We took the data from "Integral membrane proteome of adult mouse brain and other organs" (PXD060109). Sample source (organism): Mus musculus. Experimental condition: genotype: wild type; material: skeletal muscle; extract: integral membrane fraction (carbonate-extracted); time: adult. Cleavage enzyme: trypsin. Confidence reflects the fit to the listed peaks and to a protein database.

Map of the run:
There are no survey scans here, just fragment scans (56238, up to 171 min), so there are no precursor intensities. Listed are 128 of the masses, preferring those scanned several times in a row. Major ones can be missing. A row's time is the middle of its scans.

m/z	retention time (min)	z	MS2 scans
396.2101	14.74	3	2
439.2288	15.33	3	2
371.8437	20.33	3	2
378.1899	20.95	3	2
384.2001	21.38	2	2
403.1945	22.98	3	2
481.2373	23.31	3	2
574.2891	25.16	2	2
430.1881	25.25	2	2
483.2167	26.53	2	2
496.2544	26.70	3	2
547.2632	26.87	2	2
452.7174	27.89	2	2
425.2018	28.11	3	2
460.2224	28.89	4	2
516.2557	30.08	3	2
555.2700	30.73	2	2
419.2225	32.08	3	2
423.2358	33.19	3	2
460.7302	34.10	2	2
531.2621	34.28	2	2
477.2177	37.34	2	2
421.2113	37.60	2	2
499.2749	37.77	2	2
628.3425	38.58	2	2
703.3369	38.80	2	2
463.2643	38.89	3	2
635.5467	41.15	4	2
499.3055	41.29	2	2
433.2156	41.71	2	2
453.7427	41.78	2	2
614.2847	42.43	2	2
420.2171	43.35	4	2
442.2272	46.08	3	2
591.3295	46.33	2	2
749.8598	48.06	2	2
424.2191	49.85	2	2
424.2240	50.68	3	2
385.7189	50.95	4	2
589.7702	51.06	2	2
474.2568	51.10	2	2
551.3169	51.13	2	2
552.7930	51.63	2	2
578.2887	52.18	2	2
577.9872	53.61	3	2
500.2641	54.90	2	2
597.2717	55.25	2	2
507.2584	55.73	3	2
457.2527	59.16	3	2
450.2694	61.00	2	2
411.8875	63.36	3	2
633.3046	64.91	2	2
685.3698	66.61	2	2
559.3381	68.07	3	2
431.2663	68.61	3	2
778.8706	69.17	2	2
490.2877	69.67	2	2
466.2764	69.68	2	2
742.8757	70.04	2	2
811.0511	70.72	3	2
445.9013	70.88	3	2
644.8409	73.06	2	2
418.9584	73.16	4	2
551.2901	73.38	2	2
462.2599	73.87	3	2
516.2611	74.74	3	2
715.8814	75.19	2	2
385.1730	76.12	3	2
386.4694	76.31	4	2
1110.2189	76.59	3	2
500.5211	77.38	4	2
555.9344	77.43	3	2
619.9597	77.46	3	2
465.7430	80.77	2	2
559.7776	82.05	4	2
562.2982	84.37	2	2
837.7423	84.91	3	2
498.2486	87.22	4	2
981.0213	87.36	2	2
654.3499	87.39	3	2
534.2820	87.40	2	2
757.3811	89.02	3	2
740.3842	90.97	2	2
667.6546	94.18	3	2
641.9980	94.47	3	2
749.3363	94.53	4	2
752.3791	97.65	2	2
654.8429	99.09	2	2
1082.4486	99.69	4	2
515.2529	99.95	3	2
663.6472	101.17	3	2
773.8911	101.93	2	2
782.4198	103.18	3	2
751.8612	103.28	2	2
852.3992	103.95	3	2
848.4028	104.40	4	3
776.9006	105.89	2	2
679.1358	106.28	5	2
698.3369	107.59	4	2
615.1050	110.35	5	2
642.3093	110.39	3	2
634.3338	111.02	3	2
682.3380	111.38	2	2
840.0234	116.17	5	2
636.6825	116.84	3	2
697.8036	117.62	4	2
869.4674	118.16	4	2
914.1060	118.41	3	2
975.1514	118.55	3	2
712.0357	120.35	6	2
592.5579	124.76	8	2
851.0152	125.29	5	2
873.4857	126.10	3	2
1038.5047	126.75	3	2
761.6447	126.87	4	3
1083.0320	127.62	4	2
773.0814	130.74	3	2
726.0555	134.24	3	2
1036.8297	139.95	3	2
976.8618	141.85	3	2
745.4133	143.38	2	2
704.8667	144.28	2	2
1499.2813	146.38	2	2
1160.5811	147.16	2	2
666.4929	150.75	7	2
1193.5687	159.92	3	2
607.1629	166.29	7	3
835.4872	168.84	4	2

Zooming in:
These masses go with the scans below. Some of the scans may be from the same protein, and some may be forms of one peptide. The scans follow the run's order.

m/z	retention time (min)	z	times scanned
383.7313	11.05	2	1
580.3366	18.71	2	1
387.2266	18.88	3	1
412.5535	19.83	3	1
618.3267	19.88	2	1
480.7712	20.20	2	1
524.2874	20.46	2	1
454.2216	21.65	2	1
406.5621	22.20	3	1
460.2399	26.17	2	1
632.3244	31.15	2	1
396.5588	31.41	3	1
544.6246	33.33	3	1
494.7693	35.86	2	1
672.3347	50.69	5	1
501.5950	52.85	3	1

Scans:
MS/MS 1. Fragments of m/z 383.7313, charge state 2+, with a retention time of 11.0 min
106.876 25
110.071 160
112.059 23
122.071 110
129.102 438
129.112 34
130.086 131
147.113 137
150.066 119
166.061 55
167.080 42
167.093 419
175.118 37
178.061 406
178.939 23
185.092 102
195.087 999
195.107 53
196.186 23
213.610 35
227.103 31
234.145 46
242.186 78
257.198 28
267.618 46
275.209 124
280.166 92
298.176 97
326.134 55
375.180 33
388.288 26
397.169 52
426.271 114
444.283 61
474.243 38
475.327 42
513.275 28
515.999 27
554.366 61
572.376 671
Assigned peaks:
m/z 147.11: y1 +K
m/z 275.21: y2 +K
m/z 388.29: y3 +I
m/z 475.33: y4 +S
m/z 572.38: y5 +P
m/z 195.09: b2 +GH
m/z 129.10: y1-H2O
m/z 130.09: y1-NH3
m/z 257.20: y2-H2O
m/z 554.37: y5-H2O
m/z 474.24: b5-H2O
m/z 167.09: a2
m/z 167.08: PS-H2O internal
m/z 185.09: PS internal
m/z 242.19: IK internal
m/z 280.17: PSI-H2O internal
m/z 298.18: PSI internal
m/z 426.27: PSIK internal
m/z 110.07: immonium H
Possible identities:
  GHPSIKK 95%
From: Triadin (Trdn, E9Q9K5)

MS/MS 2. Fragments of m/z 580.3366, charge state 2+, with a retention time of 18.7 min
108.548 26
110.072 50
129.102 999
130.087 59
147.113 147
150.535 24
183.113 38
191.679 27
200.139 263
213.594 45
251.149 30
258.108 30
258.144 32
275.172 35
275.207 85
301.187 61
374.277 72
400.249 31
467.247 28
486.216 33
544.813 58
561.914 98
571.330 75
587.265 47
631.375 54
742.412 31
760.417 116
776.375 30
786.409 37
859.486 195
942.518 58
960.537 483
Assigned peaks:
m/z 147.11: y1 +K
m/z 275.21: y2 +K
m/z 374.28: y3 +V
m/z 631.38: y5 +QE
m/z 760.42: y6 +E
m/z 859.49: y7 +V
m/z 960.54: y8 +T
m/z 544.81: y9^2+ +K
m/z 200.14: b2 +AK
m/z 301.19: b3 +T
m/z 400.25: b4 +V
m/z 786.41: b7 +EQE
m/z 129.10: y1-H2O
m/z 130.09: y1-NH3
m/z 742.41: y6-H2O
m/z 942.52: y8-H2O
m/z 183.11: b2-NH3
m/z 571.33: precursor-H2O^2+
m/z 258.11: EQ internal
m/z 486.22: VEQE internal
Possible identities:
  AKTVEQEVKK 99%
From: Triadin (Trdn, E9Q9K5)

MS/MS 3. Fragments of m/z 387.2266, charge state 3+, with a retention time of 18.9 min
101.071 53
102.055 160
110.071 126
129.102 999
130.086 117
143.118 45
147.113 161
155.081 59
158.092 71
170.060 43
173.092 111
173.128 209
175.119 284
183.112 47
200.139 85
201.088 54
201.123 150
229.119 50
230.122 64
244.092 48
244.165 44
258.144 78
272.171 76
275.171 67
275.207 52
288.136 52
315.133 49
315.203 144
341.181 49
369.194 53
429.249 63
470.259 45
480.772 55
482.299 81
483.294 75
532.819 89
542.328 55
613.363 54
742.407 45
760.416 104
Same neutral mass as scan 2, at another charge and at about the same time. Recurring here: scan 2's b2, y1, y2 and y6.
Assigned peaks:
m/z 147.11: y1 +K
m/z 275.21: y2 +K
m/z 760.42: y6
m/z 480.77: y8^2+ +TV
m/z 200.14: b2 +AK
m/z 129.10: y1-H2O
m/z 130.09: y1-NH3
m/z 613.36: y5-H2O
m/z 742.41: y6-H2O
m/z 183.11: b2-NH3
m/z 101.07: immonium Q
m/z 102.06: immonium E
Possible identities:
  AKTVEQEVKK 90%
From: Triadin (Trdn, E9Q9K5)

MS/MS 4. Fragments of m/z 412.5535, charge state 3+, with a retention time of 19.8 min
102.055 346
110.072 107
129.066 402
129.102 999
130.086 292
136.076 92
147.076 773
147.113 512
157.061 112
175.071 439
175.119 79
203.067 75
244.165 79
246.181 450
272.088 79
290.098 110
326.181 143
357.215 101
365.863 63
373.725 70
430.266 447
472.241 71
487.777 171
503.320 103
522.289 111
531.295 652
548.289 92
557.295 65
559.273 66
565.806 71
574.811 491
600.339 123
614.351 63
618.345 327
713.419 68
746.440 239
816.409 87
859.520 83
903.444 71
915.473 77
Assigned peaks:
m/z 147.11: y1 +K
m/z 246.18: y2 +V
m/z 503.32: y4 +KE
m/z 618.35: y5 +D
m/z 746.44: y6 +K
m/z 373.73: y6^2+
m/z 859.52: y7 +L
m/z 430.27: y7^2+
m/z 487.78: y8^2+ +D
m/z 531.30: y9^2+ +S
m/z 574.81: y10^2+ +S
m/z 175.07: b2 +SS
m/z 129.10: y1-H2O
m/z 130.09: y1-NH3
m/z 357.22: y3-H2O
m/z 600.34: y5-H2O
m/z 522.29: y9-H2O^2+
m/z 565.81: y10-H2O^2+
m/z 157.06: b2-H2O
m/z 147.08: a2
m/z 203.07: SD internal
m/z 272.09: SSD-H2O internal
m/z 290.10: SSD internal
m/z 472.24: DLKD internal
m/z 102.06: immonium E
Possible identities:
  SSSDLKDKEVK 99%
From: Triadin (Trdn, E9Q9K5)

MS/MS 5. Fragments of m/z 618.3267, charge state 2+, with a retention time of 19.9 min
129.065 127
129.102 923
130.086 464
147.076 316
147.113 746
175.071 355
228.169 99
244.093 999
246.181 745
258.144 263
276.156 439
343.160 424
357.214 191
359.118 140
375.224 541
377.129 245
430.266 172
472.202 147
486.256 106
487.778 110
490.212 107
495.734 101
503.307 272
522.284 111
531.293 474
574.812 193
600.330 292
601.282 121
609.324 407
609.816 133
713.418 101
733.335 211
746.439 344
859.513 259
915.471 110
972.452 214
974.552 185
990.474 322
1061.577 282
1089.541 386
The same neutral mass as scan 4, at another charge and at about the same time. Recurring here: scan 4's y1, y2, y6, y7, y7^2+, y8^2+, y9^2+ and y10^2+.
Assigned peaks:
m/z 147.11: y1 +K
m/z 246.18: y2 +V
m/z 375.22: y3 +E
m/z 746.44: y6 +KDK
m/z 859.51: y7 +L
m/z 430.27: y7^2+
m/z 974.55: y8 +D
m/z 487.78: y8^2+
m/z 1061.58: y9 +S
m/z 531.29: y9^2+
m/z 574.81: y10^2+ +S
m/z 175.07: b2 +SS
m/z 377.13: b4 +SD
m/z 490.21: b5 +L
m/z 733.34: b7 +KD
m/z 990.47: b9 +KE
m/z 495.73: b9^2+
m/z 1089.54: b10 +V
m/z 129.10: y1-H2O
m/z 130.09: y1-NH3
m/z 228.17: y2-H2O
m/z 357.21: y3-H2O
m/z 600.33: y5-H2O
m/z 522.28: y9-H2O^2+
m/z 244.09: b3-H2O
m/z 359.12: b4-H2O
m/z 472.20: b5-H2O
m/z 601.28: b6-NH3
m/z 972.45: b9-H2O
m/z 147.08: a2
m/z 609.32: precursor-H2O^2+
m/z 609.82: precursor-NH3^2+
m/z 258.14: KE internal
Possible identities:
  SSSDLKDKEVK 99%
From: Triadin (Trdn, E9Q9K5)

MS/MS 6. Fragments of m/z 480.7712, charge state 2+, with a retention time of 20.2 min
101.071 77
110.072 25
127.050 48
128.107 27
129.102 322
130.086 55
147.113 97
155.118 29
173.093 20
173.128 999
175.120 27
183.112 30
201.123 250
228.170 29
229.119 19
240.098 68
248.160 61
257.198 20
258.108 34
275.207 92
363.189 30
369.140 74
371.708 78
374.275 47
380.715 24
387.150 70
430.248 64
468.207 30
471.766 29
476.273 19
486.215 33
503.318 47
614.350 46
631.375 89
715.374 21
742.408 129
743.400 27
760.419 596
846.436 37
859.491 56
Relative to scan 3, this peptide measures about 199.13 Da lighter. Recurring here: that scan's y1, y2 and y6.
Assigned peaks:
m/z 147.11: y1 +K
m/z 275.21: y2 +K
m/z 374.28: y3 +V
m/z 503.32: y4 +E
m/z 631.38: y5 +Q
m/z 760.42: y6 +E
m/z 380.72: y6^2+
m/z 859.49: y7 +V
m/z 430.25: y7^2+
m/z 201.12: b2 +TV
m/z 129.10: y1-H2O
m/z 130.09: y1-NH3
m/z 257.20: y2-H2O
m/z 614.35: y5-NH3
m/z 742.41: y6-H2O
m/z 371.71: y6-H2O^2+
m/z 183.11: b2-H2O
m/z 173.13: a2
m/z 471.77: precursor-H2O^2+
m/z 228.17: VK internal
m/z 229.12: VE internal
m/z 240.10: EQ-H2O internal
m/z 258.11: EQ internal
m/z 369.14: EQE-H2O internal
m/z 387.15: EQE internal
m/z 486.22: VEQE internal
m/z 101.07: immonium Q
Possible identities:
  TVEQEVKK 99%
From: Triadin (Trdn, E9Q9K5)

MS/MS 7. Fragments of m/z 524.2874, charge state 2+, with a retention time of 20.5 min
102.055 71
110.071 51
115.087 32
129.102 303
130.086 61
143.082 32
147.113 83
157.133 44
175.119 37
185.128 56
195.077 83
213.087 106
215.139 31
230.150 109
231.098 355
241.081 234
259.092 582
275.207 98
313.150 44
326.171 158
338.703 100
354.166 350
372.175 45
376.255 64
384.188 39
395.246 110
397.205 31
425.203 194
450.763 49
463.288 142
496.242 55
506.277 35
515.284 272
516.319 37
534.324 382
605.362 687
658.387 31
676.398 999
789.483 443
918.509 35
Assigned peaks:
m/z 147.11: y1 +K
m/z 275.21: y2 +K
m/z 376.26: y3 +T
m/z 463.29: y4 +S
m/z 534.32: y5 +A
m/z 605.36: y6 +A
m/z 676.40: y7 +A
m/z 338.70: y7^2+
m/z 789.48: y8 +I
m/z 395.25: y8^2+
m/z 259.09: b2 +EE
m/z 372.18: b3 +I
m/z 129.10: y1-H2O
m/z 130.09: y1-NH3
m/z 516.32: y5-H2O
m/z 658.39: y7-H2O
m/z 450.76: y9-H2O^2+
m/z 241.08: b2-H2O
m/z 354.17: b3-H2O
m/z 425.20: b4-H2O
m/z 496.24: b5-H2O
m/z 102.06: a1
m/z 231.10: a2
m/z 515.28: precursor-H2O^2+
m/z 115.09: AA-CO internal
m/z 143.08: AA internal
m/z 157.13: IA-CO internal
m/z 185.13: IA internal
m/z 230.15: TK internal
Possible identities:
  EEIAAASTKK 99%
From: Triadin (Trdn, E9Q9K5)

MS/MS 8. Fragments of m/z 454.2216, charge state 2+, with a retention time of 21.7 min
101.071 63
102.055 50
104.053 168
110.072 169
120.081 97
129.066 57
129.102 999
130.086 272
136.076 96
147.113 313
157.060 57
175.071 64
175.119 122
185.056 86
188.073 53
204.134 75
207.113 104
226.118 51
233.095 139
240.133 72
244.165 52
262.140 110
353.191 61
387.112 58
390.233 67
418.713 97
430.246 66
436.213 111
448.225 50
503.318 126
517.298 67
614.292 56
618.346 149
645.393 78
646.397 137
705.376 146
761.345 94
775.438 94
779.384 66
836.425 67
Assigned peaks:
m/z 147.11: y1 +K
m/z 262.14: y2 +D
m/z 390.23: y3 +K
m/z 503.32: y4 +L
m/z 618.35: y5 +D
m/z 705.38: y6 +S
m/z 353.19: y6^2+
m/z 129.10: y1-H2O
m/z 130.09: y1-NH3
m/z 185.06: b2-H2O
m/z 387.11: b4-H2O
m/z 175.07: a2
Possible identities:
  [+27.9949]-SSSDLKDK 75%
  S[+27.9949]SSDLKDK 5%
  SS[+27.9949]SDLKDK 5%
From: Triadin (Trdn, E9Q9K5)

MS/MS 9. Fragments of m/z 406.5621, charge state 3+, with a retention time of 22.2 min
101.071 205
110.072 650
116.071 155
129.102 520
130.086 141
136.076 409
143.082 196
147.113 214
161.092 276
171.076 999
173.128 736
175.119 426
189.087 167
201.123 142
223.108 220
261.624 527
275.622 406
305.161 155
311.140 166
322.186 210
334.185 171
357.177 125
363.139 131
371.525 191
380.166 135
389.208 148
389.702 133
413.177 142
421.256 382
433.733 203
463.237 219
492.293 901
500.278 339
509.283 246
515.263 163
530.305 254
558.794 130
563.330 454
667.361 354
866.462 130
Compared with scan 6, this peptide measures about 257.14 Da heavier. The peaks in common include that scan's b2 and y1. Shifted by that mass, divided by the ion's charge: scan 6's y6^2+ to 509.28 (y8^2+ here).
Assigned peaks:
m/z 147.11: y1 +K
m/z 509.28: y8^2+
m/z 201.12: b2 +TV
m/z 129.10: y1-H2O
m/z 130.09: y1-NH3
m/z 500.28: y8-H2O^2+
m/z 173.13: a2
m/z 101.07: immonium Q
Possible identities:
  TVEQEVKKEK 60%
From: Triadin (Trdn, E9Q9K5), if the peptide is right

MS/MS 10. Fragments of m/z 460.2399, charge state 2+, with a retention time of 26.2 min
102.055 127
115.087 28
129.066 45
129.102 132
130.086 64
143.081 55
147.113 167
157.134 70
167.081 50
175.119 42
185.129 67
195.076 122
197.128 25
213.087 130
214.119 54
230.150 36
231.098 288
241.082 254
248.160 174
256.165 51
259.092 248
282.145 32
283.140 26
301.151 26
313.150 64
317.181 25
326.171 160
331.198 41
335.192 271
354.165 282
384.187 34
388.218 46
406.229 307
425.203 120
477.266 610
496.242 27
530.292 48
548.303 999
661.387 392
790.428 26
Relative to scan 7, the neutral mass is about 128.10 Da lighter. Recurring here: that scan's b2 and y1. Shifted by that mass: that scan's y3 to 248.16 (y2 here), y4 to 335.19 (y3 here), y5 to 406.23 (y4 here), y6 to 477.27 (y5 here), y7 to 548.30 (y6 here).
Assigned peaks:
m/z 147.11: y1 +K
m/z 248.16: y2 +T
m/z 335.19: y3 +S
m/z 406.23: y4 +A
m/z 477.27: y5 +A
m/z 548.30: y6 +A
m/z 661.39: y7 +I
m/z 331.20: y7^2+
m/z 790.43: y8 +E
m/z 259.09: b2 +EE
m/z 129.10: y1-H2O
m/z 130.09: y1-NH3
m/z 230.15: y2-H2O
m/z 317.18: y3-H2O
m/z 388.22: y4-H2O
m/z 530.29: y6-H2O
m/z 241.08: b2-H2O
m/z 354.17: b3-H2O
m/z 425.20: b4-H2O
m/z 496.24: b5-H2O
m/z 102.06: a1
m/z 231.10: a2
m/z 115.09: AA-CO internal
m/z 143.08: AA internal
m/z 157.13: IA-CO internal
m/z 185.13: IA internal
m/z 214.12: AAA internal
m/z 256.17: IAA internal
m/z 301.15: AAAS internal
Possible identities:
  EEIAAASTK 99%
From: Triadin (Trdn, E9Q9K5)

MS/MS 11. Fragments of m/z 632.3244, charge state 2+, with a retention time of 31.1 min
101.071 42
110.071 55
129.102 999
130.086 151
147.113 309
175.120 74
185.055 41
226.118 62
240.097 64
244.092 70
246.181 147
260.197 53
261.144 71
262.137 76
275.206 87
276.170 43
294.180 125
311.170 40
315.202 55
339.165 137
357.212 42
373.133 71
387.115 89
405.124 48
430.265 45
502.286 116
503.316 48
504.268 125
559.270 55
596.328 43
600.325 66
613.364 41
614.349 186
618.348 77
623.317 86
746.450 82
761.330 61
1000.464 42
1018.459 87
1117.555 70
Against scan 5, this peptide measures about 28.00 Da heavier. Shared peaks include that scan's y1, y2 and y7^2+. Moved by the same mass: scan 5's b4 to 405.12, b7 to 761.33, b9 to 1018.46.
Assigned peaks:
m/z 147.11: y1 +K
m/z 246.18: y2 +V
m/z 503.32: y4 +KE
m/z 618.35: y5 +D
m/z 430.27: y7^2+ +LK
m/z 405.12: b4
m/z 761.33: b7 +LKD
m/z 1018.46: b9 +KE
m/z 559.27: b10^2+ +V
m/z 129.10: y1-H2O
m/z 130.09: y1-NH3
m/z 357.21: y3-H2O
m/z 185.06: b2-H2O
m/z 387.12: b4-H2O
m/z 1000.46: b9-H2O
m/z 623.32: precursor-H2O^2+
Possible identities:
  [+27.9949]-SSSDLKDKEVK 85%
From: Triadin (Trdn, E9Q9K5)

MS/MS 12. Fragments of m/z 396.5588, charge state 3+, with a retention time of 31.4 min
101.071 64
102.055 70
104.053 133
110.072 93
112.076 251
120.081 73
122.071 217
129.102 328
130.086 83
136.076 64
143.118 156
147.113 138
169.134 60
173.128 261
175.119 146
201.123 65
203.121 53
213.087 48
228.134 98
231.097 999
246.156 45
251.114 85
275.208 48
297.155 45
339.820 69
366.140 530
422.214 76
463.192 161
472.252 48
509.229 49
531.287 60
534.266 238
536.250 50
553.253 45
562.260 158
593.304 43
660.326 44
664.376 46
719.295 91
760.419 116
Assigned peaks:
m/z 147.11: y1 +K
m/z 275.21: y2 +K
m/z 760.42: y6
m/z 228.13: b2 +[+27.9949]-AK
m/z 129.10: y1-H2O
m/z 130.09: y1-NH3
m/z 472.25: y8-NH3^2+
m/z 101.07: immonium Q
m/z 102.06: immonium E
Possible identities:
  [+27.9949]-AKTVEQEVKK 20%
  AK[+27.9949]TVEQEVKK 15%
From: Triadin (Trdn, E9Q9K5), if the peptide is right

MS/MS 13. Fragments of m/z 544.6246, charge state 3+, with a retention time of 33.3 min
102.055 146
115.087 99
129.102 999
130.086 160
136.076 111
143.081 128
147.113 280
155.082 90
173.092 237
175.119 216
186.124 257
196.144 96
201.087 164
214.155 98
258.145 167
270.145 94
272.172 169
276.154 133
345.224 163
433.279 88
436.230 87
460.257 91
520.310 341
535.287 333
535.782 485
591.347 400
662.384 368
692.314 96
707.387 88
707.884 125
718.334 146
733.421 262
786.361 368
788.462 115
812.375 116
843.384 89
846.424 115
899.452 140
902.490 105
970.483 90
Assigned peaks:
m/z 147.11: y1 +K
m/z 433.28: y3 +TK[+57.0215]
m/z 520.31: y4 +S
m/z 591.35: y5 +A
m/z 662.38: y6 +A
m/z 733.42: y7 +A
m/z 201.09: b2 +AE
m/z 786.36: b7
m/z 899.45: b8 +I
m/z 970.48: b9 +A
m/z 129.10: y1-H2O
m/z 130.09: y1-NH3
m/z 707.39: y13-H2O^2+
m/z 707.88: y13-NH3^2+
m/z 173.09: a2
m/z 102.06: immonium E
Possible identities:
  AEQAKEEIAAASTK[+57.0215]K 75%
From: Triadin (Trdn, E9Q9K5), if the peptide is right

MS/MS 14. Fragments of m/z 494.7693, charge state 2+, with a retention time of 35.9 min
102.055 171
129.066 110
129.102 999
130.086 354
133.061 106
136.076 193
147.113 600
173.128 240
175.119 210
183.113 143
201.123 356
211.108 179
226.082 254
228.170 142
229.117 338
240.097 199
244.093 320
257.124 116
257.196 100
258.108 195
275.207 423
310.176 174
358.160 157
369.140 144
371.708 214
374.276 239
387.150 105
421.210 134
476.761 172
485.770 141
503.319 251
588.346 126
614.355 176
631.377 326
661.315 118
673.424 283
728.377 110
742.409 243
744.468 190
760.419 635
Compared with scan 6, the neutral mass is about 28.00 Da heavier. Shared peaks include scan 6's y1, y2, y3, y4, y5 and y6. Shifted by that mass: that scan's b2 to 229.12.
Assigned peaks:
m/z 147.11: y1 +K
m/z 275.21: y2 +K
m/z 374.28: y3 +V
m/z 503.32: y4 +E
m/z 631.38: y5 +Q
m/z 760.42: y6 +E
m/z 229.12: b2 +[+27.9949]-TV
m/z 358.16: b3 +E
m/z 129.10: y1-H2O
m/z 130.09: y1-NH3
m/z 257.20: y2-H2O
m/z 614.36: y5-NH3
m/z 742.41: y6-H2O
m/z 371.71: y6-H2O^2+
m/z 211.11: b2-H2O
m/z 102.06: a1
m/z 201.12: a2
m/z 228.17: VK internal
m/z 240.10: EQ-H2O internal
m/z 258.11: EQ internal
m/z 369.14: EQE-H2O internal
m/z 387.15: EQE internal
Possible identities:
  [+27.9949]-TVEQEVKK 85%
From: Triadin (Trdn, E9Q9K5)

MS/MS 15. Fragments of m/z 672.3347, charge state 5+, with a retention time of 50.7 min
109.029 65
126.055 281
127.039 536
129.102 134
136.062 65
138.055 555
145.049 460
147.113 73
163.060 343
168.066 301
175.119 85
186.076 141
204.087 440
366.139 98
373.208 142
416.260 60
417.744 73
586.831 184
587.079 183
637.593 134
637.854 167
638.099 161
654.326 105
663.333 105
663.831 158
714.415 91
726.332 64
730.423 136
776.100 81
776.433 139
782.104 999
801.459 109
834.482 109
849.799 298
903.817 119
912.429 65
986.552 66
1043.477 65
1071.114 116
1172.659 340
Assigned peaks: none
Possible identities: no confident match

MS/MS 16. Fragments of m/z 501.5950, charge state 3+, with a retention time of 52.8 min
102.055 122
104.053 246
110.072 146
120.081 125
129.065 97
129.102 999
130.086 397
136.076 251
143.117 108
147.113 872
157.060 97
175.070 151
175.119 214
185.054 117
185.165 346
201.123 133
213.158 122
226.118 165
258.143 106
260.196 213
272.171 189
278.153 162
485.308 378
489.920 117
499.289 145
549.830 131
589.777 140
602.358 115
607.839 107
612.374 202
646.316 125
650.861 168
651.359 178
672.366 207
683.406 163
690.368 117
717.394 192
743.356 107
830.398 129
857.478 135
Assigned peaks:
m/z 147.11: y1 +K
m/z 260.20: y2 +L
m/z 485.31: y4 +PQ
m/z 857.48: y7 +DKE
m/z 549.83: y9^2+ +LK
m/z 650.86: y11^2+ +SD
m/z 129.10: y1-H2O
m/z 130.09: y1-NH3
m/z 185.05: b2-H2O
m/z 175.07: a2
m/z 102.06: immonium E
m/z 651.36: y11^2+ iso1
Possible identities:
  [+27.9949]-SSSDLKDKEPQLK 70%
  S[+27.9949]SSDLKDKEPQLK 5%
  SS[+27.9949]SDLKDKEPQLK 5%
  SSS[+27.9949]DLKDKEPQLK 5%
From: Triadin (Trdn, E9Q9K5)

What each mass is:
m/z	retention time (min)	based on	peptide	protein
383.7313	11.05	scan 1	GHPSIKK	Trdn
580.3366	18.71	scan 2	AKTVEQEVKK	Trdn
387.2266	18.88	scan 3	AKTVEQEVKK	Trdn
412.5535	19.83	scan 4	SSSDLKDKEVK	Trdn
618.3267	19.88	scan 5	SSSDLKDKEVK	Trdn
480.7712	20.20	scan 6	TVEQEVKK	Trdn
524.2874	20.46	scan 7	EEIAAASTKK	Trdn
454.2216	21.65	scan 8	[+27.9949]-SSSDLKDK (site uncertain)	Trdn
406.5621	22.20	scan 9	TVEQEVKKEK (uncertain)	Trdn, if the peptide is right
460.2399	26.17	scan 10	EEIAAASTK	Trdn
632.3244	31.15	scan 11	[+27.9949]-SSSDLKDKEVK	Trdn
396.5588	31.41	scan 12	[+27.9949]-AKTVEQEVKK (only a guess)	Trdn, if the peptide is right
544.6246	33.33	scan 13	AEQAKEEIAAASTK[+57.0215]K (uncertain)	Trdn, if the peptide is right
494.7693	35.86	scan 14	[+27.9949]-TVEQEVKK	Trdn
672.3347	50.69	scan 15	unknown	-
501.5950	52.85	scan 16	[+27.9949]-SSSDLKDKEPQLK (site uncertain)	Trdn

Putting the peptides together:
- Scans 1, 2, 3, 4, 5, 6, 7, 8, 10, 11, 14 and 16: 8 peptides of Triadin (Trdn, E9Q9K5). These scans cover residues 425-434, 444-453, 459-469, 476-488 and 537-543 of its 693 residues. Scans 9, 12 and 13 may belong here too.